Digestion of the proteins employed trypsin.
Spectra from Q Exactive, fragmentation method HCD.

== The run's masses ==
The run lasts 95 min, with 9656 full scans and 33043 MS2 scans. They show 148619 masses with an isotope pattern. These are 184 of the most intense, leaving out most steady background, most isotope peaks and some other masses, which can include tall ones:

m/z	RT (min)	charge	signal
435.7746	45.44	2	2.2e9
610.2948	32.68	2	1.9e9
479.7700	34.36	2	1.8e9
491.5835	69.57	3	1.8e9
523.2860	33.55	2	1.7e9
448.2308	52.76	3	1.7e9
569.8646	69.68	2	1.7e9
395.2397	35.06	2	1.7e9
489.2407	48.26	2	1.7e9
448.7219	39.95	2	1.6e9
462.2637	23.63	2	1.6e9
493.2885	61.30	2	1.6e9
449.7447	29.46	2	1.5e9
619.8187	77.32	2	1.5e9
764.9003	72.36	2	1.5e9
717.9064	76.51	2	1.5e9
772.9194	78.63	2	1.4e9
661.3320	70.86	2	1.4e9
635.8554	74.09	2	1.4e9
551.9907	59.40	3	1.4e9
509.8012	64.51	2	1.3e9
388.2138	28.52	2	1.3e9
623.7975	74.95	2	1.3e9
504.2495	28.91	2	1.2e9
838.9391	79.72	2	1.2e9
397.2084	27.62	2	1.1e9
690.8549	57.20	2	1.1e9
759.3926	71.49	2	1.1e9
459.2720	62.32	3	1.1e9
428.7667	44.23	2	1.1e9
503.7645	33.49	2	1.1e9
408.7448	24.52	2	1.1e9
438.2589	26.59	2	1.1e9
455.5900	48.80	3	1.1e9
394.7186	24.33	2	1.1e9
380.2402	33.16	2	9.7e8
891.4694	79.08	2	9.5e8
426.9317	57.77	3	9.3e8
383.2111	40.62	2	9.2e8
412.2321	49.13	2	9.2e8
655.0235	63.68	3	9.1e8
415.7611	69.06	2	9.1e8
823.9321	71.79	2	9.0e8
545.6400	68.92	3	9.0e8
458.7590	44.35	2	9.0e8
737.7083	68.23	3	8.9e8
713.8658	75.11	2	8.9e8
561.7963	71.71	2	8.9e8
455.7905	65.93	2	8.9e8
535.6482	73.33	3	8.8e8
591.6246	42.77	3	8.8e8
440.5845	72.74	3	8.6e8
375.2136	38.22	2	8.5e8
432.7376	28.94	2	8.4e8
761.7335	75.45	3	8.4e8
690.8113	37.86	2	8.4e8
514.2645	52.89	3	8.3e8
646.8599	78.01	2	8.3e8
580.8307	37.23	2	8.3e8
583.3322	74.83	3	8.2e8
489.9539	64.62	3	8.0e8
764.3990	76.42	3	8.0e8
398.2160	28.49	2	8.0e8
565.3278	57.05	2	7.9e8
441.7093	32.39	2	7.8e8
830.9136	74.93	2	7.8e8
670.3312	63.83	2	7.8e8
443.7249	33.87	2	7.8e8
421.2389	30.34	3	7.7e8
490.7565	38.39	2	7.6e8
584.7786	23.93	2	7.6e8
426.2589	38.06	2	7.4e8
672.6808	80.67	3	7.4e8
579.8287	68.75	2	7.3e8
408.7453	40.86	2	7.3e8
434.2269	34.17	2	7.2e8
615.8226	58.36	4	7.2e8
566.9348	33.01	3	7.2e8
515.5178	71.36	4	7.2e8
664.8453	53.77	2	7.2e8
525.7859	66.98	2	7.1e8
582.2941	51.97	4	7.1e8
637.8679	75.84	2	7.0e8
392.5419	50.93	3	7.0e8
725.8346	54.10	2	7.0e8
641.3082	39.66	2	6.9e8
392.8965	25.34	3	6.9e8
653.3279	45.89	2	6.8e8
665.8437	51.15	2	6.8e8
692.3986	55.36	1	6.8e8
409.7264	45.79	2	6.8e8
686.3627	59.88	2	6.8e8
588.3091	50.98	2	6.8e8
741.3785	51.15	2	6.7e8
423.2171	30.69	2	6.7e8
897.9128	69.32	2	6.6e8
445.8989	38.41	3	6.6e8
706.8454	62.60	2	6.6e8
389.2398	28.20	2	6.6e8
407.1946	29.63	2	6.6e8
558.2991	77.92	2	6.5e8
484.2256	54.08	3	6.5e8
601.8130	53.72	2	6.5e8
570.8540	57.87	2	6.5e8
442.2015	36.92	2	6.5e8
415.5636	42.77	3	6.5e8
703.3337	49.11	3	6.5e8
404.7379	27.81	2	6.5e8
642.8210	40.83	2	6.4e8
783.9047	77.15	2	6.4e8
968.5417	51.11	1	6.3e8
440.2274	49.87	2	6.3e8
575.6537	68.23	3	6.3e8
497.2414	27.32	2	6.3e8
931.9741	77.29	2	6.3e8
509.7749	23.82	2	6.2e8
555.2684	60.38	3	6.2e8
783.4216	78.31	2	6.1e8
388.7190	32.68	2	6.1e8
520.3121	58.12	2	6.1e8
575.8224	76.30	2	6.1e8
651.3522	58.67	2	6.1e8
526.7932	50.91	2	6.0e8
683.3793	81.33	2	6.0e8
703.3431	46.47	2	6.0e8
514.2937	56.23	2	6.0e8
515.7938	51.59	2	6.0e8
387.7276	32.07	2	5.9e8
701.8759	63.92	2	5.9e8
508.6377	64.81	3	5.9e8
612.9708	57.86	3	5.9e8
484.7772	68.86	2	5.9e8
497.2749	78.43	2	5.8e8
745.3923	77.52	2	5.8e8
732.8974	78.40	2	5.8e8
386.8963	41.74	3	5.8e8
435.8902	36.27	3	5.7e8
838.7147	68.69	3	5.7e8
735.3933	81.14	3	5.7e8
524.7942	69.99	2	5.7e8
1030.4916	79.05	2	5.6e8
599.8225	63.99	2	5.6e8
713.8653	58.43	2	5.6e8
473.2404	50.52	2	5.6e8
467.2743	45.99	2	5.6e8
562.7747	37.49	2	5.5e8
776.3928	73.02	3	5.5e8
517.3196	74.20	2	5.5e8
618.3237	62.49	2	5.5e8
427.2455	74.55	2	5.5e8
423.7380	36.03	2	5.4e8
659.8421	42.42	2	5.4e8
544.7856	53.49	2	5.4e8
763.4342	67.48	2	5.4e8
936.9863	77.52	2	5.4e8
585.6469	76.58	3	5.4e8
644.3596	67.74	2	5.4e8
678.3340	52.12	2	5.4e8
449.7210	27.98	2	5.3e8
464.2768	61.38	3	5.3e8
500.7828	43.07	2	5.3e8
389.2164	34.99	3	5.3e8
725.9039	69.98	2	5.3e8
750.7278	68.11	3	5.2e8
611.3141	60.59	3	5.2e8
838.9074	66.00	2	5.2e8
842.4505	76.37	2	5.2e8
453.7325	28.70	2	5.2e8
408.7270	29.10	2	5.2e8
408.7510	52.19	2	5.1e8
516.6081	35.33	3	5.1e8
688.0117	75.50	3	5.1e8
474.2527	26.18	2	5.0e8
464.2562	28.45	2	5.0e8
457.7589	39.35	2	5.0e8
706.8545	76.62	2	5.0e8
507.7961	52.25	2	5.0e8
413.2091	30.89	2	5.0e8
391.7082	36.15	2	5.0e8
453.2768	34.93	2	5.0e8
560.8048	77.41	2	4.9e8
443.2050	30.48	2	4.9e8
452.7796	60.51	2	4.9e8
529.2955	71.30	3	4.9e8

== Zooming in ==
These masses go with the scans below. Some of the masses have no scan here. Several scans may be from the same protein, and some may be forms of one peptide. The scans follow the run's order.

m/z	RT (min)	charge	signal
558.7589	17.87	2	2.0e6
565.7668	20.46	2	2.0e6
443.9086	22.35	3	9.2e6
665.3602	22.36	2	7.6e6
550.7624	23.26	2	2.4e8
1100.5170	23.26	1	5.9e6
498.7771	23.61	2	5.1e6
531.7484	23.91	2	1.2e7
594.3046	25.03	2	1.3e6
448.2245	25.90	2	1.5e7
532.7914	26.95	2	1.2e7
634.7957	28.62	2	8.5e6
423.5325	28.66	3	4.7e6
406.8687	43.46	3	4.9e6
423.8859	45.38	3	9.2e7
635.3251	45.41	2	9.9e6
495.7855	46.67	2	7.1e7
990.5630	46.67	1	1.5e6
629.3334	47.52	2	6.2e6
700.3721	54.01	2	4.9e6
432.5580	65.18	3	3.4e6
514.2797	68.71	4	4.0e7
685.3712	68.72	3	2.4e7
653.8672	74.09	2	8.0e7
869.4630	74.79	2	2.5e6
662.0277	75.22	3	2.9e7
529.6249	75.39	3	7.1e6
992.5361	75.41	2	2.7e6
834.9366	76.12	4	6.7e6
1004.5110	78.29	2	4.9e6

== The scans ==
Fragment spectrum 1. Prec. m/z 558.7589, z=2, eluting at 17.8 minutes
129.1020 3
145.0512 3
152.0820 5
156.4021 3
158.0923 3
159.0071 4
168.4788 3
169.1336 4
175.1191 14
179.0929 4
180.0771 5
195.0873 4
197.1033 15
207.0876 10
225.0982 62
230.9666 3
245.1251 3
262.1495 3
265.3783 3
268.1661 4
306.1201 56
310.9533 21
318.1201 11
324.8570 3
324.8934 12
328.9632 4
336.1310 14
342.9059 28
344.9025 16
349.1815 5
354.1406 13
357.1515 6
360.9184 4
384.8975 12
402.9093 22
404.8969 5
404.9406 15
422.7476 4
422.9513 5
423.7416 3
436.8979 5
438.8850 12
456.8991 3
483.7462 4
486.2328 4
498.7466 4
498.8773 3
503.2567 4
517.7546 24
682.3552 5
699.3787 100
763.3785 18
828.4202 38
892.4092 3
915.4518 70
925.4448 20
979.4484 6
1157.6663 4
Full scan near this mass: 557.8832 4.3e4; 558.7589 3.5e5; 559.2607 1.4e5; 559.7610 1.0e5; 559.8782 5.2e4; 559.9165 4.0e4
Top hit: HSEPVAM[+15.9949]SSR
Est. probability: 99%
Labelled peaks: 175.1191 = y1 +R, 262.1495 = y2 +S, 349.1815 = y3 +S, 763.3785 = y7, 892.4092 = y8 +E, 979.4484 = y9 +S, 225.0982 = b2 +HS, 354.1406 = b3 +E, 158.0923 = y1-NH3, 245.1251 = y2-NH3, 503.2567 = y5-CH4SO, 699.3787 = y7-CH4SO, 828.4202 = y8-CH4SO, 915.4518 = y9-CH4SO, 207.0876 = b2-H2O, 336.1310 = b3-H2O, 197.1033 = a2, 268.1661 = PVA internal

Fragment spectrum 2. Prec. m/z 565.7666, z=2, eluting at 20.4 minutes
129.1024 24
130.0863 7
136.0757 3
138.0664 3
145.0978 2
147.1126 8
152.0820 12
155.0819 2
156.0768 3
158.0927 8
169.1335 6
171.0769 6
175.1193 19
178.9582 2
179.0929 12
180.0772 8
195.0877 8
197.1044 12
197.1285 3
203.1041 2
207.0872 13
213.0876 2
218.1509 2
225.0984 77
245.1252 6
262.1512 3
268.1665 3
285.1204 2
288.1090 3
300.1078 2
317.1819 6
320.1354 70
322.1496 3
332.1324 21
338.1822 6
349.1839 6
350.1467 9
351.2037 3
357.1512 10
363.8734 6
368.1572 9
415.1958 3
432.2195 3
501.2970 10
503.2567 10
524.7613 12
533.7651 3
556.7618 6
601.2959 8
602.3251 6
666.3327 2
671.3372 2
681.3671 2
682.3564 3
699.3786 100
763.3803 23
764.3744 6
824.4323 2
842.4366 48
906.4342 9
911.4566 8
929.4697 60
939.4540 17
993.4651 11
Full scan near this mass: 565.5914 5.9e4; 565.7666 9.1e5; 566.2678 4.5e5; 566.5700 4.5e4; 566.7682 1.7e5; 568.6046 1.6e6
Relative to scan 1, the neutral mass is about 14.02 Da heavier. The peaks in common include that scan's b2, y1, y2, y3 and y7. Shifted by that mass: scan 1's b3 to 368.1572, y8 to 906.4342, y9 to 993.4651.
Top hit: HSE[+14.0157]PVAM[+15.9949]SSR
Est. probability: 90%
Labelled peaks: 175.1193 = y1 +R, 262.1512 = y2 +S, 349.1839 = y3 +S, 763.3803 = y7, 906.4342 = y8 +E[+14.0157], 993.4651 = y9 +S, 225.0984 = b2 +HS, 368.1572 = b3 +E[+14.0157], 158.0927 = y1-NH3, 245.1252 = y2-NH3, 432.2195 = y4-CH4SO, 503.2567 = y5-CH4SO, 602.3251 = y6-CH4SO, 699.3786 = y7-CH4SO, 842.4366 = y8-CH4SO, 929.4697 = y9-CH4SO, 207.0872 = b2-H2O, 350.1467 = b3-H2O, 197.1044 = a2, 533.7651 = parent-CH4SO²⁺, 556.7618 = parent-H2O²⁺, 268.1665 = PVA internal

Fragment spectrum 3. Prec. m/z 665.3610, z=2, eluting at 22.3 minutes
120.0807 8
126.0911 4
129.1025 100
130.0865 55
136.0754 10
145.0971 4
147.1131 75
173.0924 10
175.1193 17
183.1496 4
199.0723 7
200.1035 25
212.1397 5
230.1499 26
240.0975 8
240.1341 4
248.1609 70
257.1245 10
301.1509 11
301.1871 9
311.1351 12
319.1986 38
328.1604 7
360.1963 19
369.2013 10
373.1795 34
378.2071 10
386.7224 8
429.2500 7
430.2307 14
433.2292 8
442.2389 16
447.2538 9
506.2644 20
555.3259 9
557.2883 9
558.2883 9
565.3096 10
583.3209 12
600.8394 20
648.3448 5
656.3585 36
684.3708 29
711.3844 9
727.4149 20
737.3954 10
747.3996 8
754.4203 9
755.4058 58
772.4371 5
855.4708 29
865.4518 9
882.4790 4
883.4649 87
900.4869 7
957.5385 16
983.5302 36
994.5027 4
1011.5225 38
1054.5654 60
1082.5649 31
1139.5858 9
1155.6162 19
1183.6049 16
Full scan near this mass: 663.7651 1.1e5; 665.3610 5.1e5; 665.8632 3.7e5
Top hit: ESRPLTAQQATK
Est. probability: 99%
Labelled peaks: 147.1131 = y1 +K, 248.1609 = y2 +T, 319.1986 = y3 +A, 447.2538 = y4 +Q, 747.3996 = y7 +TAQ, 957.5385 = y9 +PL, 600.8394 = y11²⁺ +SR, 373.1795 = b3 +ESR, 583.3209 = b5 +PL, 684.3708 = b6 +T, 755.4058 = b7 +A, 378.2071 = b7²⁺, 883.4649 = b8 +Q, 442.2389 = b8²⁺, 1011.5225 = b9 +Q, 506.2644 = b9²⁺, 1082.5649 = b10 +A, 1183.6049 = b11 +T, 129.1025 = y1-H2O, 130.0865 = y1-NH3, 230.1499 = y2-H2O, 301.1871 = y3-H2O, 429.2500 = y4-H2O, 430.2307 = y4-NH3, 558.2883 = y5-NH3, 199.0723 = b2-H2O, 565.3096 = b5-H2O, 737.3954 = b7-H2O, 369.2013 = b7-H2O²⁺, 865.4518 = b8-H2O, 433.2292 = b8-H2O²⁺, 994.5027 = b9-NH3, 555.3259 = a5, 727.4149 = a7, 855.4708 = a8, 983.5302 = a9, 1054.5654 = a10, 1155.6162 = a11, 656.3585 = parent-H2O²⁺, 145.0971 = TA-CO internal, 173.0924 = TA internal, 200.1035 = AQ internal, 257.1245 = QQ internal, 301.1509 = TAQ internal, 328.1604 = AQQ internal

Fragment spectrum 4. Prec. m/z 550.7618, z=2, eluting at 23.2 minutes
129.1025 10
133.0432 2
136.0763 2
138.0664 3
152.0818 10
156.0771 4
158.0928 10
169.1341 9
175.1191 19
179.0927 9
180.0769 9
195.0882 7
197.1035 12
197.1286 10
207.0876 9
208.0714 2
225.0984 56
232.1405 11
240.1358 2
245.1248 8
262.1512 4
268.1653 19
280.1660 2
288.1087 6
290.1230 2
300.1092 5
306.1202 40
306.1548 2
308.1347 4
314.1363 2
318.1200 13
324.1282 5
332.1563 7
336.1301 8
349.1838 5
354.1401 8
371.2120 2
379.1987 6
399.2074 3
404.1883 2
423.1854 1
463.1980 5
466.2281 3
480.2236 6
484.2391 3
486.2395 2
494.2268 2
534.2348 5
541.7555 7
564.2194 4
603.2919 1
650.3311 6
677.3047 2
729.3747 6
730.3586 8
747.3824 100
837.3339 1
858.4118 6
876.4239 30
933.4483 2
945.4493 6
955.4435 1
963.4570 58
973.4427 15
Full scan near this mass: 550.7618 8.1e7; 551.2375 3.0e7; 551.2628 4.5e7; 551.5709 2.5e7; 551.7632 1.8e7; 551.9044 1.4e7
Relative to scan 1, the neutral mass is about 15.99 Da lighter. The peaks in common include that scan's b2, b3, y1, y2 and y3. Shifted by that mass: that scan's y7 to 747.3824, y8 to 876.4239, y9 to 963.4570.
Top hit: HSEPVAMSSR
Est. probability: 99%
Labelled peaks: 175.1191 = y1 +R, 262.1512 = y2 +S, 349.1838 = y3 +S, 480.2236 = y4 +M, 650.3311 = y6 +VA, 747.3824 = y7 +P, 876.4239 = y8 +E, 963.4570 = y9 +S, 225.0984 = b2 +HS, 354.1401 = b3 +E, 158.0928 = y1-NH3, 245.1248 = y2-NH3, 332.1563 = y3-NH3, 463.1980 = y4-NH3, 534.2348 = y5-NH3, 729.3747 = y7-H2O, 730.3586 = y7-NH3, 858.4118 = y8-H2O, 945.4493 = y9-H2O, 207.0876 = b2-H2O, 336.1301 = b3-H2O, 603.2919 = b6-H2O, 197.1035 = a2, 541.7555 = parent-H2O²⁺, 169.1341 = PV-CO internal, 197.1286 = PV internal, 268.1653 = PVA internal, 314.1363 = SEP internal, 399.2074 = PVAM internal, 486.2395 = PVAMS internal

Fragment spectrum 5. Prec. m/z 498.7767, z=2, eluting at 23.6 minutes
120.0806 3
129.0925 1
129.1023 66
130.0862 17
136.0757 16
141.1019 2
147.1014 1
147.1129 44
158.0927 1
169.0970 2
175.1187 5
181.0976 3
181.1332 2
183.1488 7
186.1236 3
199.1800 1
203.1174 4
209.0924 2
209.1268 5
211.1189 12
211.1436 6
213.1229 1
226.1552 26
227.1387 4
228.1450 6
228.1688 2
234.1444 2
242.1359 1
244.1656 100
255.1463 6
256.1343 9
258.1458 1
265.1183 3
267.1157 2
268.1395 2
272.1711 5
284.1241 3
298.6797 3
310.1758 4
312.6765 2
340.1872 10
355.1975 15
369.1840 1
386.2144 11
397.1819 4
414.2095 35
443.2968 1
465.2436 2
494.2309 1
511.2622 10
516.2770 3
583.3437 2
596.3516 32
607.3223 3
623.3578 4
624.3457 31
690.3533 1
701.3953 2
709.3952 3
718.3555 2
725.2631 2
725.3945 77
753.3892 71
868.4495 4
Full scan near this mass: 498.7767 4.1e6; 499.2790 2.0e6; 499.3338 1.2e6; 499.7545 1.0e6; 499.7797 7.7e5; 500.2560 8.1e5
Top hit: ARGQ[+0.9840]PLEPK
Est. probability: 95%
Labelled peaks: 147.1129 = y1 +K, 244.1656 = y2 +P, 583.3437 = y5 +PLE, 228.1450 = b2 +AR, 414.2095 = b4 +GQ[+0.9840], 511.2622 = b5 +P, 256.1343 = b5²⁺, 624.3457 = b6 +L, 312.6765 = b6²⁺, 753.3892 = b7 +E, 129.1023 = y1-H2O, 130.0862 = y1-NH3, 226.1552 = y2-H2O, 227.1387 = y2-NH3, 355.1975 = y3-H2O, 211.1189 = b2-NH3, 268.1395 = b3-NH3, 397.1819 = b4-NH3, 494.2309 = b5-NH3, 607.3223 = b6-NH3, 386.2144 = a4, 596.3516 = a6, 725.3945 = a7, 183.1488 = PL-CO internal, 211.1436 = PL internal, 284.1241 = GQ[+0.9840]P internal, 340.1872 = Q[+0.9840]PL internal

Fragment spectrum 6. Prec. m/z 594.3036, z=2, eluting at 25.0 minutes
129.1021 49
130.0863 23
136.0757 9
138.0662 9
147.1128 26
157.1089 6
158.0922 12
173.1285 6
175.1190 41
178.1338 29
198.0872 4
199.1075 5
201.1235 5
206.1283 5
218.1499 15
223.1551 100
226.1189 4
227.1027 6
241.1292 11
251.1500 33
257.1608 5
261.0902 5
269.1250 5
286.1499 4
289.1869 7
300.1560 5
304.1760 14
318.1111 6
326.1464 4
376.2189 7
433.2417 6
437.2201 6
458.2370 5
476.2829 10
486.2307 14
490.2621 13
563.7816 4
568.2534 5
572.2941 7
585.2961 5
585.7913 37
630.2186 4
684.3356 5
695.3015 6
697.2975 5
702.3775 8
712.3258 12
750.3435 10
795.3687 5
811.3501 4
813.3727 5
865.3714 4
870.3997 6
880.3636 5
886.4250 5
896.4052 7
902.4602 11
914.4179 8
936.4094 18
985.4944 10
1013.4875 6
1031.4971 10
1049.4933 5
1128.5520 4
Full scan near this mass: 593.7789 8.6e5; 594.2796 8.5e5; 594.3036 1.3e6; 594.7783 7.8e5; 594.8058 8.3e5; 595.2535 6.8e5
Top hit: REGE[+14.0157]PETTVR
Est. probability: 90%
Labelled peaks: 175.1190 = y1 +R, 476.2829 = y4 +TTV, 702.3775 = y6 +PE, 902.4602 = y8 +GE[+14.0157], 1031.4971 = y9 +E, 286.1499 = b2 +RE, 486.2307 = b4 +GE[+14.0157], 712.3258 = b6 +PE, 813.3727 = b7 +T, 914.4179 = b8 +T, 1013.4875 = b9 +V, 157.1089 = y1-H2O, 158.0922 = y1-NH3, 257.1608 = y2-NH3, 269.1250 = b2-NH3, 326.1464 = b3-NH3, 695.3015 = b6-NH3, 795.3687 = b7-H2O, 896.4052 = b8-H2O, 458.2370 = a4, 684.3356 = a6, 886.4250 = a8, 985.4944 = a9, 585.2961 = parent-H2O²⁺, 585.7913 = parent-NH3²⁺

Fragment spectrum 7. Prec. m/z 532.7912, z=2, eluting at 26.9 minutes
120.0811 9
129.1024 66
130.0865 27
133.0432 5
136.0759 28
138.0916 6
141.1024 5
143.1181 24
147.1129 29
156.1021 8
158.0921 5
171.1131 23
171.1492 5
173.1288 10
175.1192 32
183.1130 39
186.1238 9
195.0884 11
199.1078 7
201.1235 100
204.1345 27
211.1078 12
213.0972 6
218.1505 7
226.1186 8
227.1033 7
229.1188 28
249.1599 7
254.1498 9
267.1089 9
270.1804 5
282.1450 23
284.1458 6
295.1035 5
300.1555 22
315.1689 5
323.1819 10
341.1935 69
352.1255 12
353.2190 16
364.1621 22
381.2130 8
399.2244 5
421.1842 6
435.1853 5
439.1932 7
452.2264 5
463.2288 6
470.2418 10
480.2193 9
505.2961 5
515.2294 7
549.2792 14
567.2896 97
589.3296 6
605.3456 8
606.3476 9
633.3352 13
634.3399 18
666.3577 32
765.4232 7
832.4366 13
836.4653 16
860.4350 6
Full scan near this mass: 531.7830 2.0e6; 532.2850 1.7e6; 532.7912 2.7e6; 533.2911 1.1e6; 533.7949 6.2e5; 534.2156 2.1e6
Top hit: EVAVVPEHGK
Est. probability: 99%
Labelled peaks: 147.1129 = y1 +K, 204.1345 = y2 +G, 341.1935 = y3 +H, 567.2896 = y5 +PE, 284.1458 = y5²⁺, 666.3577 = y6 +V, 765.4232 = y7 +V, 836.4653 = y8 +A, 229.1188 = b2 +EV, 300.1555 = b3 +A, 399.2244 = b4 +V, 129.1024 = y1-H2O, 130.0865 = y1-NH3, 186.1238 = y2-H2O, 323.1819 = y3-H2O, 452.2264 = y4-H2O, 549.2792 = y5-H2O, 211.1078 = b2-H2O, 282.1450 = b3-H2O, 381.2130 = b4-H2O, 201.1235 = a2, 143.1181 = VA-CO internal, 171.1131 = VA internal, 195.0884 = HG internal, 199.1078 = PE-CO internal, 227.1033 = PE internal, 267.1089 = EH internal, 270.1804 = VAV internal, 364.1621 = PEH internal, 421.1842 = PEHG internal, 463.2288 = VPEH internal

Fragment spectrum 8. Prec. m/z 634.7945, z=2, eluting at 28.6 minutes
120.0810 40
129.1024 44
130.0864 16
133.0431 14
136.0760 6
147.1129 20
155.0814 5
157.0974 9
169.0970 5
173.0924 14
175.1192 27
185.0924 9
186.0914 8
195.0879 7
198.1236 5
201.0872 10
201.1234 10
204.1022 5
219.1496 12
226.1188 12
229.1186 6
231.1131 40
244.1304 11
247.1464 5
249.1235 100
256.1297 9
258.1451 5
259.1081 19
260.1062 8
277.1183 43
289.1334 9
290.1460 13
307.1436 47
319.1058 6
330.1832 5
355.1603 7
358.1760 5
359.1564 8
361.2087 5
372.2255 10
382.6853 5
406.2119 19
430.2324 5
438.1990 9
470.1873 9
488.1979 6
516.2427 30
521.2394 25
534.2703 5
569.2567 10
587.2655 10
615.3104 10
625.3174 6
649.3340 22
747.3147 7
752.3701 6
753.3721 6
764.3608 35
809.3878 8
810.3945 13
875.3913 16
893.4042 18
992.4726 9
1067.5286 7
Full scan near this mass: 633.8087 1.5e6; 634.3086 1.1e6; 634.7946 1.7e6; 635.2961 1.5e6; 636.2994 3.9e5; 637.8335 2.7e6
Top hit: EFVEDKDVC[+57.0215]K
Est. probability: 99%
Labelled peaks: 147.1129 = y1 +K, 307.1436 = y2 +C[+57.0215], 406.2119 = y3 +V, 521.2394 = y4 +D, 649.3340 = y5 +K, 764.3608 = y6 +D, 382.6853 = y6²⁺, 893.4042 = y7 +E, 992.4726 = y8 +V, 277.1183 = b2 +EF, 129.1024 = y1-H2O, 130.0864 = y1-NH3, 289.1334 = y2-H2O, 875.3913 = y7-H2O, 438.1990 = y7-H2O²⁺, 259.1081 = b2-H2O, 358.1760 = b3-H2O, 249.1235 = a2, 201.1234 = VE-CO internal, 219.1496 = FV-CO internal, 229.1186 = VE internal, 244.1304 = DK internal, 247.1464 = FV internal, 260.1062 = VC[+57.0215] internal, 359.1564 = DKD internal, 488.1979 = EDKD internal, 120.0810 = imm F, 133.0431 = imm C(cam)

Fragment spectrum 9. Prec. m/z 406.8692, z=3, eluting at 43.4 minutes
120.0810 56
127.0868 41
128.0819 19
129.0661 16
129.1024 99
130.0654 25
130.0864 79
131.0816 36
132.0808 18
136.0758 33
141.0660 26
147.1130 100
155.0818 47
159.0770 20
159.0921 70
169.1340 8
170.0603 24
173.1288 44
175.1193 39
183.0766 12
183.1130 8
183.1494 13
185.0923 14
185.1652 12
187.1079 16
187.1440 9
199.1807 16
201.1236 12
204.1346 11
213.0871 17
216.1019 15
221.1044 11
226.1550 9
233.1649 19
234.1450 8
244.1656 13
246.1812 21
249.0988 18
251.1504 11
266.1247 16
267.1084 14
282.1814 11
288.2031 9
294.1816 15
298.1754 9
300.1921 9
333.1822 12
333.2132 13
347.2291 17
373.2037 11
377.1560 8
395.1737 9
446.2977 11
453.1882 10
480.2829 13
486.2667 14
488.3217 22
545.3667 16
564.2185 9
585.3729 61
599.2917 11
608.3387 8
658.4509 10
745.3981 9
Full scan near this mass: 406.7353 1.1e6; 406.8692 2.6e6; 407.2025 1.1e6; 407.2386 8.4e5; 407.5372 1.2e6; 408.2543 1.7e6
Top hit: GTWEHQFSVK
Est. probability: 99%
Labelled peaks: 147.1130 = y1 +K, 246.1812 = y2 +V, 333.2132 = y3 +S, 480.2829 = y4 +F, 608.3387 = y5 +Q, 745.3981 = y6 +H, 373.2037 = y6²⁺, 159.0770 = b2 +GT, 129.1024 = y1-H2O, 130.0864 = y1-NH3, 141.0660 = b2-H2O, 131.0816 = a2, 453.1882 = WEH internal, 120.0810 = imm F, 159.0921 = imm W

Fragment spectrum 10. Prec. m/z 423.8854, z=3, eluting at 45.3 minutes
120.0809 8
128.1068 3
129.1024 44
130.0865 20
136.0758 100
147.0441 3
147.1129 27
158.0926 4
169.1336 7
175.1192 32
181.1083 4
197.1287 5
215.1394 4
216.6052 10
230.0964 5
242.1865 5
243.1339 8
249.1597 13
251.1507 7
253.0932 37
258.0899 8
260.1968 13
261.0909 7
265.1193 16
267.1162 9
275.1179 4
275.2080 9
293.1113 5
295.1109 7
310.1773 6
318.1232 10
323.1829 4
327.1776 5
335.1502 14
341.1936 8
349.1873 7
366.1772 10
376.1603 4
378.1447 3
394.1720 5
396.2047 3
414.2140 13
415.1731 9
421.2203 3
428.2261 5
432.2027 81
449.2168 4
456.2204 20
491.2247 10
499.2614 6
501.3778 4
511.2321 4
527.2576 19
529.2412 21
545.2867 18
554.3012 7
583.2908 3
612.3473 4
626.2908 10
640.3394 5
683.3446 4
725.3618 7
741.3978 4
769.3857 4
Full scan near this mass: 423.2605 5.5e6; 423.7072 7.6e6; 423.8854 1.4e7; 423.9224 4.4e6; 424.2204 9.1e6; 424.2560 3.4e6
Top hit: YLHDPVLPC[+57.0215]R
Est. probability: 99%
Labelled peaks: 175.1192 = y1 +R, 335.1502 = y2 +C[+57.0215], 432.2027 = y3 +P, 216.6052 = y3²⁺, 545.2867 = y4 +L, 414.2140 = b3 +YLH, 529.2412 = b4 +D, 626.2908 = b5 +P, 725.3618 = b6 +V, 158.0926 = y1-NH3, 318.1232 = y2-NH3, 415.1731 = y3-NH3, 396.2047 = b3-H2O, 511.2321 = b4-H2O, 249.1597 = a2, 169.1336 = PV-CO internal, 197.1287 = PV internal, 230.0964 = PC[+57.0215]-CO internal, 251.1507 = LH internal, 253.0932 = HD internal, 258.0899 = PC[+57.0215] internal, 366.1772 = LHD internal, 449.2168 = HDPV internal, 136.0758 = imm Y

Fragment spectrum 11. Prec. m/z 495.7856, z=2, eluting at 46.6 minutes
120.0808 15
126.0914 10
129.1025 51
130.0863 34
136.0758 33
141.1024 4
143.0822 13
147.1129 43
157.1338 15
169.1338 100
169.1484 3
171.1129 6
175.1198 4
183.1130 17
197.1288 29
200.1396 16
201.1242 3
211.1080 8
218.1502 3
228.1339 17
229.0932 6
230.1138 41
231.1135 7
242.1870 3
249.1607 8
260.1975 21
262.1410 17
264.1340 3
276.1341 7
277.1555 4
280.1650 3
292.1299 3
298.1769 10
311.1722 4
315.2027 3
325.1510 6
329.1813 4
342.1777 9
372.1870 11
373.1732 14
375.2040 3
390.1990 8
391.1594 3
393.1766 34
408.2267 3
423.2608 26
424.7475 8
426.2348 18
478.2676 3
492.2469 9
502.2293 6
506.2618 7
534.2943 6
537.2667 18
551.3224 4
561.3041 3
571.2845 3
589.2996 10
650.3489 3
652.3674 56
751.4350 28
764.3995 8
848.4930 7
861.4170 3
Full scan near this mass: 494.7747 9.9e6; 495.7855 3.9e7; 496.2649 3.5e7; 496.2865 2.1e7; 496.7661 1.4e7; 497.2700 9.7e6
Top hit: AAPVTQYLK
Est. probability: 99%
Labelled peaks: 147.1129 = y1 +K, 260.1975 = y2 +L, 423.2608 = y3 +Y, 551.3224 = y4 +Q, 652.3674 = y5 +T, 751.4350 = y6 +V, 848.4930 = y7 +P, 424.7475 = y7²⁺, 143.0822 = b2 +AA, 129.1025 = y1-H2O, 130.0863 = y1-NH3, 242.1870 = y2-H2O, 534.2943 = y4-NH3, 280.1650 = PVT-H2O internal, 298.1769 = PVT internal, 311.1722 = VTQ-H2O internal, 329.1813 = VTQ internal, 393.1766 = TQY internal, 426.2348 = PVTQ internal, 492.2469 = VTQY internal, 506.2618 = TQYL internal, 589.2996 = PVTQY internal, 136.0758 = imm Y

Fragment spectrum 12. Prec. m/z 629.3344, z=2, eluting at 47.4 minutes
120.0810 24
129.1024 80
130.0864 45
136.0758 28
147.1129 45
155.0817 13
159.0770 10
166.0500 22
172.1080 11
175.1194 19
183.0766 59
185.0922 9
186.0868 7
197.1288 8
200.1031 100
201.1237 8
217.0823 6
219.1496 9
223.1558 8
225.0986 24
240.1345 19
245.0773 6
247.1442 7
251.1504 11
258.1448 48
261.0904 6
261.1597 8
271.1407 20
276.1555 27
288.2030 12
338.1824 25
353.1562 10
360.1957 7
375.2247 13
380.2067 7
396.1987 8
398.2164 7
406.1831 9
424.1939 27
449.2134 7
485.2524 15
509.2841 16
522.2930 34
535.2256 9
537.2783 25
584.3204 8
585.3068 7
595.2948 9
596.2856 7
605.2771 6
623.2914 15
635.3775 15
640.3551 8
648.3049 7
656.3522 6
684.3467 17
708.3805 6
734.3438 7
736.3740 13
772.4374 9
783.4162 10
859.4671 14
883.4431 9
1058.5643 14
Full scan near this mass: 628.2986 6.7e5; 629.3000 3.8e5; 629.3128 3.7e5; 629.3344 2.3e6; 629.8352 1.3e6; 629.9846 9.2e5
Top hit: AQAQSHIFVEK
Est. probability: 99%
Labelled peaks: 147.1129 = y1 +K, 276.1555 = y2 +E, 375.2247 = y3 +V, 522.2930 = y4 +F, 635.3775 = y5 +I, 772.4374 = y6 +H, 859.4671 = y7 +S, 1058.5643 = y9 +AQ, 200.1031 = b2 +AQ, 271.1407 = b3 +A, 623.2914 = b6 +QSH, 736.3740 = b7 +I, 883.4431 = b8 +F, 129.1024 = y1-H2O, 130.0864 = y1-NH3, 258.1448 = y2-H2O, 585.3068 = y10-NH3²⁺, 183.0766 = b2-NH3, 605.2771 = b6-H2O, 172.1080 = a2, 595.2948 = a6, 708.3805 = a7, 219.1496 = FV-CO internal, 223.1558 = HI-CO internal, 225.0986 = SH internal, 247.1442 = FV internal, 251.1504 = HI internal, 261.1597 = IF internal, 338.1824 = SHI internal, 353.1562 = QSH internal, 398.2164 = HIF internal, 424.1939 = AQSH internal, 485.2524 = SHIF internal, 120.0810 = imm F

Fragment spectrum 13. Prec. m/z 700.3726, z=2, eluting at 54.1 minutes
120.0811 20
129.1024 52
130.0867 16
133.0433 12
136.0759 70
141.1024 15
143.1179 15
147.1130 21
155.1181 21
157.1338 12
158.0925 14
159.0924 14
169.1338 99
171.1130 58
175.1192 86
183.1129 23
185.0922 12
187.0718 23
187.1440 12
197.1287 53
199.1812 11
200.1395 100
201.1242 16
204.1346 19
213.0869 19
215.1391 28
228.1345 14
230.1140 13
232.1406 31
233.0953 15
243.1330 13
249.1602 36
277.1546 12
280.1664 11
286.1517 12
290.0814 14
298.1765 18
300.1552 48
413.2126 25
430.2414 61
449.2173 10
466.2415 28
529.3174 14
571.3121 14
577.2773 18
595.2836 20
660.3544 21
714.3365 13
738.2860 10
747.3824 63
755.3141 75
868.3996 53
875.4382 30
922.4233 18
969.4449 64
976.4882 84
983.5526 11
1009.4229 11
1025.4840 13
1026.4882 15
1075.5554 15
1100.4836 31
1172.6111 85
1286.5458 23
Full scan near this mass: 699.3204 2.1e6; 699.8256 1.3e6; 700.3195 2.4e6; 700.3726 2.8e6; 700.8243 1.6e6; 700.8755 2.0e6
Top hit: NIPVTQSMVPSAR
Est. probability: 99%
Labelled peaks: 175.1192 = y1 +R, 430.2414 = y4 +PSA, 660.3544 = y6 +MV, 747.3824 = y7 +S, 875.4382 = y8 +Q, 976.4882 = y9 +T, 1075.5554 = y10 +V, 1172.6111 = y11 +P, 228.1345 = b2 +NI, 158.0925 = y1-NH3, 413.2126 = y4-NH3, 200.1395 = a2, 280.1664 = PVT-H2O internal, 298.1765 = PVT internal

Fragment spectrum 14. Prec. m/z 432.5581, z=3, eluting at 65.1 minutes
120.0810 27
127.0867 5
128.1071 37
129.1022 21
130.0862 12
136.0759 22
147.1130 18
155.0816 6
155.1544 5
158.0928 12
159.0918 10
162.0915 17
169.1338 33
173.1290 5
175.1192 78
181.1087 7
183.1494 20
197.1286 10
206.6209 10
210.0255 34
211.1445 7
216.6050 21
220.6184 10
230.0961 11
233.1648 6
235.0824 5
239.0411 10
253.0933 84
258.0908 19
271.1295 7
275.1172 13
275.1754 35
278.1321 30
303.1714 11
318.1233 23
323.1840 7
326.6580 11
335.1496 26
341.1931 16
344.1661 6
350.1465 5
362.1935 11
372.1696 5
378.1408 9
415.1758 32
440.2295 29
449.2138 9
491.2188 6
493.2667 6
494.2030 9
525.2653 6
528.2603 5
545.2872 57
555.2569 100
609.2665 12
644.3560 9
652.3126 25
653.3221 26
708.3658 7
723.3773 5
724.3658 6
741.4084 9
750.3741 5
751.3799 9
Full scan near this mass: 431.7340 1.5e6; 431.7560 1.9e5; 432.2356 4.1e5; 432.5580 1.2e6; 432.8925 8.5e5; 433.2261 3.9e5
Relative to scan 10, this peptide measures about 26.02 Da heavier. Shared peaks include scan 10's y1, y2, y3²⁺ and y4. Shifted by that mass: scan 10's b3 to 440.2295, b4 to 555.2569, b5 to 652.3126, b6 to 751.3799.
Top hit: [+26.0157]-YLHDPVLPC[+57.0215]R
Est. probability: 90%
Labelled peaks: 175.1192 = y1 +R, 335.1496 = y2 +C[+57.0215], 216.6050 = y3²⁺ +P, 545.2872 = y4 +L, 644.3560 = y5 +V, 741.4084 = y6 +P, 303.1714 = b2 +[+26.0157]-YL, 440.2295 = b3 +H, 220.6184 = b3²⁺, 555.2569 = b4 +D, 278.1321 = b4²⁺, 652.3126 = b5 +P, 326.6580 = b5²⁺, 751.3799 = b6 +V, 158.0928 = y1-NH3, 318.1233 = y2-NH3, 415.1758 = y3-NH3, 528.2603 = y4-NH3, 162.0915 = a1, 275.1754 = a2, 169.1338 = PV-CO internal, 183.1494 = LP-CO internal, 197.1286 = PV internal, 211.1445 = LP internal, 230.0961 = PC[+57.0215]-CO internal, 253.0933 = HD internal, 258.0908 = PC[+57.0215] internal, 350.1465 = HDP internal, 449.2138 = HDPV internal, 136.0759 = imm Y

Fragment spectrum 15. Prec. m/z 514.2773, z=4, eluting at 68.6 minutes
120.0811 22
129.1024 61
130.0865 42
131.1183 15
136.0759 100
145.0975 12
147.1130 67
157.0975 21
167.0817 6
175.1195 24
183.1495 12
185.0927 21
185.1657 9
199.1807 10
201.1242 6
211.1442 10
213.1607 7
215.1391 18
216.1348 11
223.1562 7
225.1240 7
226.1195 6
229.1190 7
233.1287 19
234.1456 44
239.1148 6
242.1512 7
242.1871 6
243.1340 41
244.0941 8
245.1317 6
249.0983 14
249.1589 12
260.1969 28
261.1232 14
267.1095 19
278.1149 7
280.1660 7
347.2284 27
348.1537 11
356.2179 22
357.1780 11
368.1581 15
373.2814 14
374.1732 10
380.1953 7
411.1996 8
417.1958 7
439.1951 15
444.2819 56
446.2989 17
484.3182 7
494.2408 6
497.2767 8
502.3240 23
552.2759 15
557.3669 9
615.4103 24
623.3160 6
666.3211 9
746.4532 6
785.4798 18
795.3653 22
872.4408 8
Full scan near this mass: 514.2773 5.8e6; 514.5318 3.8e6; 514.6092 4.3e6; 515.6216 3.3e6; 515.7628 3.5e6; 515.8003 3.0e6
Top hit: SPYIDKITHYNYLVLSK
Est. probability: 90%
Labelled peaks: 147.1130 = y1 +K, 234.1456 = y2 +S, 347.2284 = y3 +L, 446.2989 = y4 +V, 185.0927 = b2 +SP, 348.1537 = b3 +Y, 129.1024 = y1-H2O, 130.0865 = y1-NH3, 216.1348 = y2-H2O, 215.1391 = y4-NH3²⁺, 167.0817 = b2-H2O, 157.0975 = a2, 136.0759 = imm Y
Another precursor seems to contribute: IQDLLPSLK [z=2] - 242.1512 = b2, 260.1969 = y2, 357.1780 = b3, 444.2819 = y4, 557.3669 = y5, 785.4798 = y7

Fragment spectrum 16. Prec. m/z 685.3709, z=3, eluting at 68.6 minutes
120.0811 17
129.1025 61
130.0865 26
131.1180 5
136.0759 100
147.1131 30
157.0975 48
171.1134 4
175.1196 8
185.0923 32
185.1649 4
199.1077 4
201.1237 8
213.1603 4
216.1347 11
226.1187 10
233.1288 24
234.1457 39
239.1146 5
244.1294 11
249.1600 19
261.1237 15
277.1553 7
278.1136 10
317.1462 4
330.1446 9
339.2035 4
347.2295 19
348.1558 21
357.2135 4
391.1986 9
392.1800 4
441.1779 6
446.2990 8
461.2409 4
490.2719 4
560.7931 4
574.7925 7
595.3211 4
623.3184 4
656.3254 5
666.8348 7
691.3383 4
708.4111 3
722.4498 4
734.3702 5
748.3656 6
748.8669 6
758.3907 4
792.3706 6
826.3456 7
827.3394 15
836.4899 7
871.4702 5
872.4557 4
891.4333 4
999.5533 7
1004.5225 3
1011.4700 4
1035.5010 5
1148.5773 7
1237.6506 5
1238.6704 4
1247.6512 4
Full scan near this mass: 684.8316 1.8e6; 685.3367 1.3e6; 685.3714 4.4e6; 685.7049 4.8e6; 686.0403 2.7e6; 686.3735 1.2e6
The same neutral mass as scan 15, at another charge and at about the same time. Shared peaks include scan 15's b2, b3, y1, y2, y3 and y4.
Top hit: SPYIDKITHYNYLVLSK
Est. probability: 99%
Labelled peaks: 147.1131 = y1 +K, 234.1457 = y2 +S, 347.2295 = y3 +L, 446.2990 = y4 +V, 722.4498 = y6 +YL, 836.4899 = y7 +N, 999.5533 = y8 +Y, 1237.6506 = y10 +TH, 185.0923 = b2 +SP, 348.1558 = b3 +Y, 461.2409 = b4 +I, 666.8348 = b11²⁺, 748.3656 = b12²⁺ +Y, 129.1025 = y1-H2O, 130.0865 = y1-NH3, 216.1347 = y2-H2O, 330.1446 = b3-H2O, 157.0975 = a2, 185.1649 = LV-CO internal, 201.1237 = LS internal, 213.1603 = LV internal, 233.1288 = PY-CO internal, 239.1146 = TH internal, 244.1294 = DK internal, 249.1600 = YI-CO internal, 261.1237 = PY internal, 277.1553 = YI internal, 278.1136 = YN internal, 357.2135 = IDK internal, 391.1986 = NYL internal, 392.1800 = YID internal, 441.1779 = YNY internal, 136.0759 = imm Y, 748.8669 = b12²⁺ iso1

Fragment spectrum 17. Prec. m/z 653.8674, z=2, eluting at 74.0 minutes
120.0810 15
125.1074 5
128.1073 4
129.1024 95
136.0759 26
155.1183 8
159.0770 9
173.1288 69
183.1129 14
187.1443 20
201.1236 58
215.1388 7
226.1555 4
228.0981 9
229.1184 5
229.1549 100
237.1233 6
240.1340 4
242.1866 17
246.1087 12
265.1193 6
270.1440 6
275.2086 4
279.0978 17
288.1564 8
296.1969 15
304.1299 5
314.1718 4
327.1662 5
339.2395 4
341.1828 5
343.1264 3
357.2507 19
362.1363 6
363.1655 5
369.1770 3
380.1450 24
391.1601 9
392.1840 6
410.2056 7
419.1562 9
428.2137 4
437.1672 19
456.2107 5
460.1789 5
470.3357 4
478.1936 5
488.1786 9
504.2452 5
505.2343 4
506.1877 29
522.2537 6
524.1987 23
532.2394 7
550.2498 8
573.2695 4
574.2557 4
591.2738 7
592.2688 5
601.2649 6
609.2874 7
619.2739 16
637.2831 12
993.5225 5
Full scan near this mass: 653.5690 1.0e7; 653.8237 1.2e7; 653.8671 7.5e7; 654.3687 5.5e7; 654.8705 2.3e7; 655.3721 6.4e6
Top hit: LSISGTYDLKPL
Est. probability: 85%
Labelled peaks: 229.1549 = y2 +PL, 357.2507 = y3 +K, 470.3357 = y4 +L, 993.5225 = y9, 201.1236 = b2 +LS, 339.2395 = y3-H2O, 183.1129 = b2-H2O, 296.1969 = b3-H2O, 173.1288 = a2, 228.0981 = SGT-H2O internal, 246.1087 = SGT internal, 270.1440 = SIS-H2O internal, 288.1564 = SIS internal, 362.1363 = TYD-H2O internal, 380.1450 = TYD internal, 392.1840 = YDL internal, 437.1672 = GTYD internal, 136.0759 = imm Y

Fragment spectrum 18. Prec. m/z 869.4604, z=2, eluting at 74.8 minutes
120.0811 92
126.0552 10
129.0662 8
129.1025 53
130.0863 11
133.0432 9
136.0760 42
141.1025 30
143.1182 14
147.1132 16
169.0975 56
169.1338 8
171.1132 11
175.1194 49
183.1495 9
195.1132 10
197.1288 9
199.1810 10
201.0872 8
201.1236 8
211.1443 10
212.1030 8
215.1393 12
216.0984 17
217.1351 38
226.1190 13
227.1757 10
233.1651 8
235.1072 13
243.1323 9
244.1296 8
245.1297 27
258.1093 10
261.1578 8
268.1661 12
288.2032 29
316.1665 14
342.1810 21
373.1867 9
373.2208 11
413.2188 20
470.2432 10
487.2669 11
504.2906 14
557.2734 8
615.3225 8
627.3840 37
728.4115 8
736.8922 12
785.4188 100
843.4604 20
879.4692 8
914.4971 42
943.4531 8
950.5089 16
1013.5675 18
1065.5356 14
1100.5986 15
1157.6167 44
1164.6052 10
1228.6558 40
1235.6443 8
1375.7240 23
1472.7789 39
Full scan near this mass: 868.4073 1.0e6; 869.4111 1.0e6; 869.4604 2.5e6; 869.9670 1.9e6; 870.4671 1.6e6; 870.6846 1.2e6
Top hit: PAPPFAGSVASEPLELR
Est. probability: 99%
Labelled peaks: 175.1194 = y1 +R, 288.2032 = y2 +L, 627.3840 = y5 +PLE, 843.4604 = y7 +SE, 914.4971 = y8 +A, 1013.5675 = y9 +V, 1100.5986 = y10 +S, 1157.6167 = y11 +G, 1228.6558 = y12 +A, 1375.7240 = y13 +F, 1472.7789 = y14 +P, 736.8922 = y14²⁺, 785.4188 = y15²⁺ +P, 169.0975 = b2 +PA, 141.1025 = a2, 129.0662 = AG internal, 143.1182 = VA-CO internal, 171.1132 = VA internal, 183.1495 = PL-CO internal, 195.1132 = PP internal, 211.1443 = PL internal, 215.1393 = LE-CO internal, 216.0984 = AGS internal, 217.1351 = PF-CO internal, 226.1190 = GSV-H2O internal, 243.1323 = LE internal, 244.1296 = GSV internal, 245.1297 = PF internal, 316.1665 = PFA internal, 342.1810 = PPF internal, 373.1867 = PFAG internal, 413.2188 = APPF internal, 470.2432 = PPFAG internal, 557.2734 = PPFAGS internal, 120.0811 = imm F

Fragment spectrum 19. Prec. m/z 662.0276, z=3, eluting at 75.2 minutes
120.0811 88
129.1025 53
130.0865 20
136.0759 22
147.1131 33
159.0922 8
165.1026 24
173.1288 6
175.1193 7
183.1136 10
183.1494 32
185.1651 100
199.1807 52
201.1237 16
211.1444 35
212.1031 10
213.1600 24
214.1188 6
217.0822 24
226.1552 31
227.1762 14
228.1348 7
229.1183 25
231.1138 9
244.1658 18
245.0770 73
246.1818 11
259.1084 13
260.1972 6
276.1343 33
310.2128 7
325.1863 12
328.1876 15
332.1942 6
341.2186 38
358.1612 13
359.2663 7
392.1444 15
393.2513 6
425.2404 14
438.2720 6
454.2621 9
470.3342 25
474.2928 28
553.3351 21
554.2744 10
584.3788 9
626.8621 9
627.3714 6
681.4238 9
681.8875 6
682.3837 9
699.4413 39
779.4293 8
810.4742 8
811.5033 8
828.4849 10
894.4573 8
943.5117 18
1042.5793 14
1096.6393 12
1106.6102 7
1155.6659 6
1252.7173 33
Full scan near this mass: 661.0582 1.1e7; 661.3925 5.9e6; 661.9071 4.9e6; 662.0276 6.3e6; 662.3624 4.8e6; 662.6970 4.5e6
Top hit: VLDEFQPLVDEPKN[+0.9840]LVK
Est. probability: 99%
Labelled peaks: 147.1131 = y1 +K, 246.1818 = y2 +V, 359.2663 = y3 +L, 474.2928 = y4 +N[+0.9840], 699.4413 = y6 +PK, 828.4849 = y7 +E, 943.5117 = y8 +D, 1042.5793 = y9 +V, 1155.6659 = y10 +L, 1252.7173 = y11 +P, 626.8621 = y11²⁺, 213.1600 = b2 +VL, 328.1876 = b3 +D, 129.1025 = y1-H2O, 130.0865 = y1-NH3, 810.4742 = y7-H2O, 681.8875 = y12-H2O²⁺, 682.3837 = y12-NH3²⁺, 185.1651 = a2, 310.2128 = PLV internal, 358.1612 = LDE internal, 392.1444 = DEF internal, 425.2404 = PLVD internal, 438.2720 = QPLV internal, 553.3351 = PKN[+0.9840]LV internal, 120.0811 = imm F

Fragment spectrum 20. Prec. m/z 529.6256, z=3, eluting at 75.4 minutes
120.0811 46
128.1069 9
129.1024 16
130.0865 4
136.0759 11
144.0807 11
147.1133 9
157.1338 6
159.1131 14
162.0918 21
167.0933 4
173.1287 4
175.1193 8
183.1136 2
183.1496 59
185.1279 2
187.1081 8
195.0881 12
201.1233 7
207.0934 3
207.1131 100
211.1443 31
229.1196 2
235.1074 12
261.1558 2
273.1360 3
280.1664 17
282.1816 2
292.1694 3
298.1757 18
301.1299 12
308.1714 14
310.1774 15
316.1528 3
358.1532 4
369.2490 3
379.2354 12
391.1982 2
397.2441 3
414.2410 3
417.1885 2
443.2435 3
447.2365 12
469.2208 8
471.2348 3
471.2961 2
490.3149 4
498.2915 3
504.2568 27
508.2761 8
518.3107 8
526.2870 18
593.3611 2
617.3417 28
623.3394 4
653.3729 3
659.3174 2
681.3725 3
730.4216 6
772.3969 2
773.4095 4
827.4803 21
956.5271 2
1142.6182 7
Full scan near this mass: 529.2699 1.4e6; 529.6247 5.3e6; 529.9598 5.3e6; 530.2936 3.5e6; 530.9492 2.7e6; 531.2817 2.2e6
Top hit: SFPLSVEPILGHYK
Est. probability: 99%
Labelled peaks: 147.1133 = y1 +K, 310.1774 = y2 +Y, 447.2365 = y3 +H, 504.2568 = y4 +G, 617.3417 = y5 +L, 730.4216 = y6 +I, 827.4803 = y7 +P, 414.2410 = y7²⁺, 956.5271 = y8 +E, 1142.6182 = y10 +SV, 235.1074 = b2 +SF, 129.1024 = y1-H2O, 130.0865 = y1-NH3, 207.1131 = a2, 159.1131 = SV-CO internal, 167.0933 = GH-CO internal, 173.1287 = LS-CO internal, 183.1136 = LS-H2O internal, 183.1496 = PL-CO internal, 187.1081 = SV internal, 195.0881 = GH internal, 201.1233 = LS internal, 211.1443 = PL internal, 229.1196 = VE internal, 273.1360 = HY-CO internal, 280.1664 = PLS-H2O internal, 298.1757 = PLS internal, 301.1299 = HY internal, 308.1714 = LGH internal, 316.1528 = SVE internal, 358.1532 = GHY internal, 397.2441 = PLSV internal, 471.2348 = LGHY internal, 518.3107 = PILGH internal, 526.2870 = PLSVE internal, 623.3394 = PLSVEP internal, 681.3725 = PILGHY internal, 120.0811 = imm F, 136.0759 = imm Y

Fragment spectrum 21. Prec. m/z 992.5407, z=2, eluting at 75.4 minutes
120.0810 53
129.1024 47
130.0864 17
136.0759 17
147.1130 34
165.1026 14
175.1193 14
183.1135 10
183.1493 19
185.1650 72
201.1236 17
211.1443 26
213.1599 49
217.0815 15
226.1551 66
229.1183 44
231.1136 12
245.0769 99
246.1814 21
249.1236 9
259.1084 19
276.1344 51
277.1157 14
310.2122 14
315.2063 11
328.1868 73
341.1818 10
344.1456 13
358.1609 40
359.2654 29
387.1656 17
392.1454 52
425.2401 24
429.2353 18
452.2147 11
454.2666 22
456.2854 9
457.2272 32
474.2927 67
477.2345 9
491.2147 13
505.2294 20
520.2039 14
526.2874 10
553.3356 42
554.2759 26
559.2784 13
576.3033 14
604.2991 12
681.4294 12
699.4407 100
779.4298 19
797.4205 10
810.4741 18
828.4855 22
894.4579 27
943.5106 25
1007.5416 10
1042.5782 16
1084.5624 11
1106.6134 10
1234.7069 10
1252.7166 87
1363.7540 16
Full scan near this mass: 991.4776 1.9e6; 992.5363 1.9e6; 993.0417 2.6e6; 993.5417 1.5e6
The same neutral mass as scan 19, at another charge and at about the same time. The peaks in common include that scan's y2, y3, y4, y6, y7, y8, y9 and y11.
Top hit: VLDEFQPLVDEPKN[+0.9840]LVK
Est. probability: 99%
Labelled peaks: 147.1130 = y1 +K, 246.1814 = y2 +V, 359.2654 = y3 +L, 474.2927 = y4 +N[+0.9840], 699.4407 = y6 +PK, 828.4855 = y7 +E, 943.5106 = y8 +D, 1042.5782 = y9 +V, 1252.7166 = y11 +PL, 213.1599 = b2 +VL, 328.1868 = b3 +D, 457.2272 = b4 +E, 604.2991 = b5 +F, 129.1024 = y1-H2O, 130.0864 = y1-NH3, 456.2854 = y4-H2O, 810.4741 = y7-H2O, 1234.7069 = y11-H2O, 1363.7540 = y12-NH3, 185.1650 = a2, 429.2353 = a4, 576.3033 = a5, 183.1493 = PL-CO internal, 201.1236 = LD-CO internal, 211.1443 = PL internal, 217.0815 = DE-CO internal, 226.1551 = PK internal, 229.1183 = LD internal, 245.0769 = DE internal, 276.1344 = FQ internal, 310.2122 = PLV internal, 341.1818 = PKN[+0.9840] internal, 344.1456 = VDE internal, 358.1609 = LDE internal, 392.1454 = DEF internal, 425.2401 = PLVD internal, 454.2666 = PKN[+0.9840]L internal, 505.2294 = LDEF internal, 520.2039 = DEFQ internal, 553.3356 = PKN[+0.9840]LV internal, 120.0810 = imm F

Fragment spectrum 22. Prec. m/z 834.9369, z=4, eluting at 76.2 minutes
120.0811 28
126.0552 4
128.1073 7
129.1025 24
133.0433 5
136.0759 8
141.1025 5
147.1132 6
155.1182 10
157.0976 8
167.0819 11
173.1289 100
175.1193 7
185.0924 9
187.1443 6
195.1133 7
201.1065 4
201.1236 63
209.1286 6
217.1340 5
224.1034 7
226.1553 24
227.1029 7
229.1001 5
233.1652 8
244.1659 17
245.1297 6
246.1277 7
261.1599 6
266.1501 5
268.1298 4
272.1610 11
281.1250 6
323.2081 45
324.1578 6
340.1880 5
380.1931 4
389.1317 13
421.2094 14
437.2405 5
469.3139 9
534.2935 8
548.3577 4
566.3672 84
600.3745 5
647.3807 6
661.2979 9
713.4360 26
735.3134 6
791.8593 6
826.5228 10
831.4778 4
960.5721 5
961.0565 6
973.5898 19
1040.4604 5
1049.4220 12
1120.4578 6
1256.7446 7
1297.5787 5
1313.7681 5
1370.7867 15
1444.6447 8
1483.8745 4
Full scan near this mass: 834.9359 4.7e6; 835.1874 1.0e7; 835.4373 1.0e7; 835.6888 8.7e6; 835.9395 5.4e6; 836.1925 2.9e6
Top hit: TVAPSTC[+57.0215]SKPMC[+57.0215]PPPELLGGPSVFIFPPKPK
Est. probability: 90%
Labelled peaks: 147.1132 = y1 +K, 244.1659 = y2 +P, 469.3139 = y4 +PK, 566.3672 = y5 +P, 713.4360 = y6 +F, 826.5228 = y7 +I, 973.5898 = y8 +F, 1256.7446 = y11 +PSV, 1313.7681 = y12 +G, 1370.7867 = y13 +G, 1483.8745 = y14 +L, 201.1236 = b2 +TV, 272.1610 = b3 +A, 129.1025 = y1-H2O, 226.1553 = y2-H2O, 173.1289 = a2, 157.0976 = PS-CO internal, 167.0819 = PS-H2O internal, 185.0924 = PS internal, 195.1133 = PP internal, 201.1065 = PM-CO internal, 217.1340 = FP-CO internal, 227.1029 = PE internal, 229.1001 = PM internal, 233.1652 = FI-CO internal, 245.1297 = FP internal, 261.1599 = FI internal, 323.2081 = PPK internal, 324.1578 = PPE internal, 340.1880 = PEL internal, 389.1317 = PMC[+57.0215] internal, 421.2094 = PPPE internal, 437.2405 = PPEL internal, 534.2935 = PPPEL internal, 647.3807 = PPPELL internal, 661.2979 = PSTC[+57.0215]SK internal, 120.0811 = imm F, 133.0433 = imm C(cam)

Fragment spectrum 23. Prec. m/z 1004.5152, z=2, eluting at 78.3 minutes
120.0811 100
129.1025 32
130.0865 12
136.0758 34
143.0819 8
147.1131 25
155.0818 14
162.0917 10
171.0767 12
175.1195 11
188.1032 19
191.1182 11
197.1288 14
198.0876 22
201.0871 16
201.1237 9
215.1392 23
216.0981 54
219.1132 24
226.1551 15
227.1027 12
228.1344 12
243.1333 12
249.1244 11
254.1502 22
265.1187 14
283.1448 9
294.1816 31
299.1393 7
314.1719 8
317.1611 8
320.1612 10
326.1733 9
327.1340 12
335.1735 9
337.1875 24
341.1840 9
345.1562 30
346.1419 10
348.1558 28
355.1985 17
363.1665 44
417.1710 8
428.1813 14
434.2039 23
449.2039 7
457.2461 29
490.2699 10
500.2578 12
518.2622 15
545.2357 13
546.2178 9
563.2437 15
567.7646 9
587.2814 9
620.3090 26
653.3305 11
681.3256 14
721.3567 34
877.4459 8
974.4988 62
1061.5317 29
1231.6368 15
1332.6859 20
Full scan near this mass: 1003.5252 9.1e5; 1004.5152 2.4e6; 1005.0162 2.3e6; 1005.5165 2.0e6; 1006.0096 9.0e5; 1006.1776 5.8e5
Top hit: NTFAEITGLSPGVTYYFK
Est. probability: 90%
Labelled peaks: 147.1131 = y1 +K, 294.1816 = y2 +F, 457.2461 = y3 +Y, 620.3090 = y4 +Y, 721.3567 = y5 +T, 877.4459 = y7 +GV, 974.4988 = y8 +P, 1061.5317 = y9 +S, 1231.6368 = y11 +GL, 1332.6859 = y12 +T, 216.0981 = b2 +NT, 363.1665 = b3 +F, 434.2039 = b4 +A, 563.2437 = b5 +E, 129.1025 = y1-H2O, 130.0865 = y1-NH3, 198.0876 = b2-H2O, 345.1562 = b3-H2O, 346.1419 = b3-NH3, 545.2357 = b5-H2O, 546.2178 = b5-NH3, 188.1032 = a2, 335.1735 = a3, 155.0818 = PG internal, 191.1182 = FA-CO internal, 197.1288 = IT-H2O internal, 201.0871 = AE internal, 201.1237 = LS internal, 215.1392 = IT internal, 219.1132 = FA internal, 243.1333 = EI internal, 249.1244 = TF internal, 254.1502 = PGV internal, 265.1187 = TY internal, 299.1393 = YY-CO internal, 314.1719 = AEI internal, 320.1612 = TFA internal, 327.1340 = YY internal, 341.1840 = SPGV internal, 348.1558 = FAE internal, 355.1985 = GLSP internal, 428.1813 = TYY internal, 449.2039 = TFAE internal, 518.2622 = PGVTY internal, 681.3256 = PGVTYY internal, 120.0811 = imm F, 136.0758 = imm Y

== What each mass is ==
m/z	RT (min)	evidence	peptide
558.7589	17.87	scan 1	HSEPVAM[+15.9949]SSR
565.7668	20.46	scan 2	HSE[+14.0157]PVAM[+15.9949]SSR
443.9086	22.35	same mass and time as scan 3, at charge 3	ESRPLTAQQATK
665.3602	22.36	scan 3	ESRPLTAQQATK
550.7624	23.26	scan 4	HSEPVAMSSR
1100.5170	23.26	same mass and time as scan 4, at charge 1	HSEPVAMSSR
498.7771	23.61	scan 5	ARGQ[+0.9840]PLEPK
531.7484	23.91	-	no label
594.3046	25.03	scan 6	REGE[+14.0157]PETTVR
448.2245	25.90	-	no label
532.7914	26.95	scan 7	EVAVVPEHGK
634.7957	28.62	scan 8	EFVEDKDVC[+57.0215]K
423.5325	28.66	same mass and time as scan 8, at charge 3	EFVEDKDVC[+57.0215]K
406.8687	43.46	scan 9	GTWEHQFSVK
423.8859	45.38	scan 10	YLHDPVLPC[+57.0215]R
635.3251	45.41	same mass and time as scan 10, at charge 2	YLHDPVLPC[+57.0215]R
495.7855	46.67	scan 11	AAPVTQYLK
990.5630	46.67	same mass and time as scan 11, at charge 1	AAPVTQYLK
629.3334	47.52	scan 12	AQAQSHIFVEK
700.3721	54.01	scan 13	NIPVTQSMVPSAR
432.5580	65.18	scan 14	[+26.0157]-YLHDPVLPC[+57.0215]R
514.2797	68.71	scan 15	SPYIDKITHYNYLVLSK
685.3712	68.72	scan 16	SPYIDKITHYNYLVLSK
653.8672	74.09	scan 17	LSISGTYDLKPL
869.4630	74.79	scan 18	PAPPFAGSVASEPLELR
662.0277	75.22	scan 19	VLDEFQPLVDEPKN[+0.9840]LVK
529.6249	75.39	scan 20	SFPLSVEPILGHYK
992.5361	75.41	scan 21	VLDEFQPLVDEPKN[+0.9840]LVK
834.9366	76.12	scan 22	TVAPSTC[+57.0215]SKPMC[+57.0215]PPPELLGGPSVFIFPPKPK
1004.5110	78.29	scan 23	NTFAEITGLSPGVTYYFK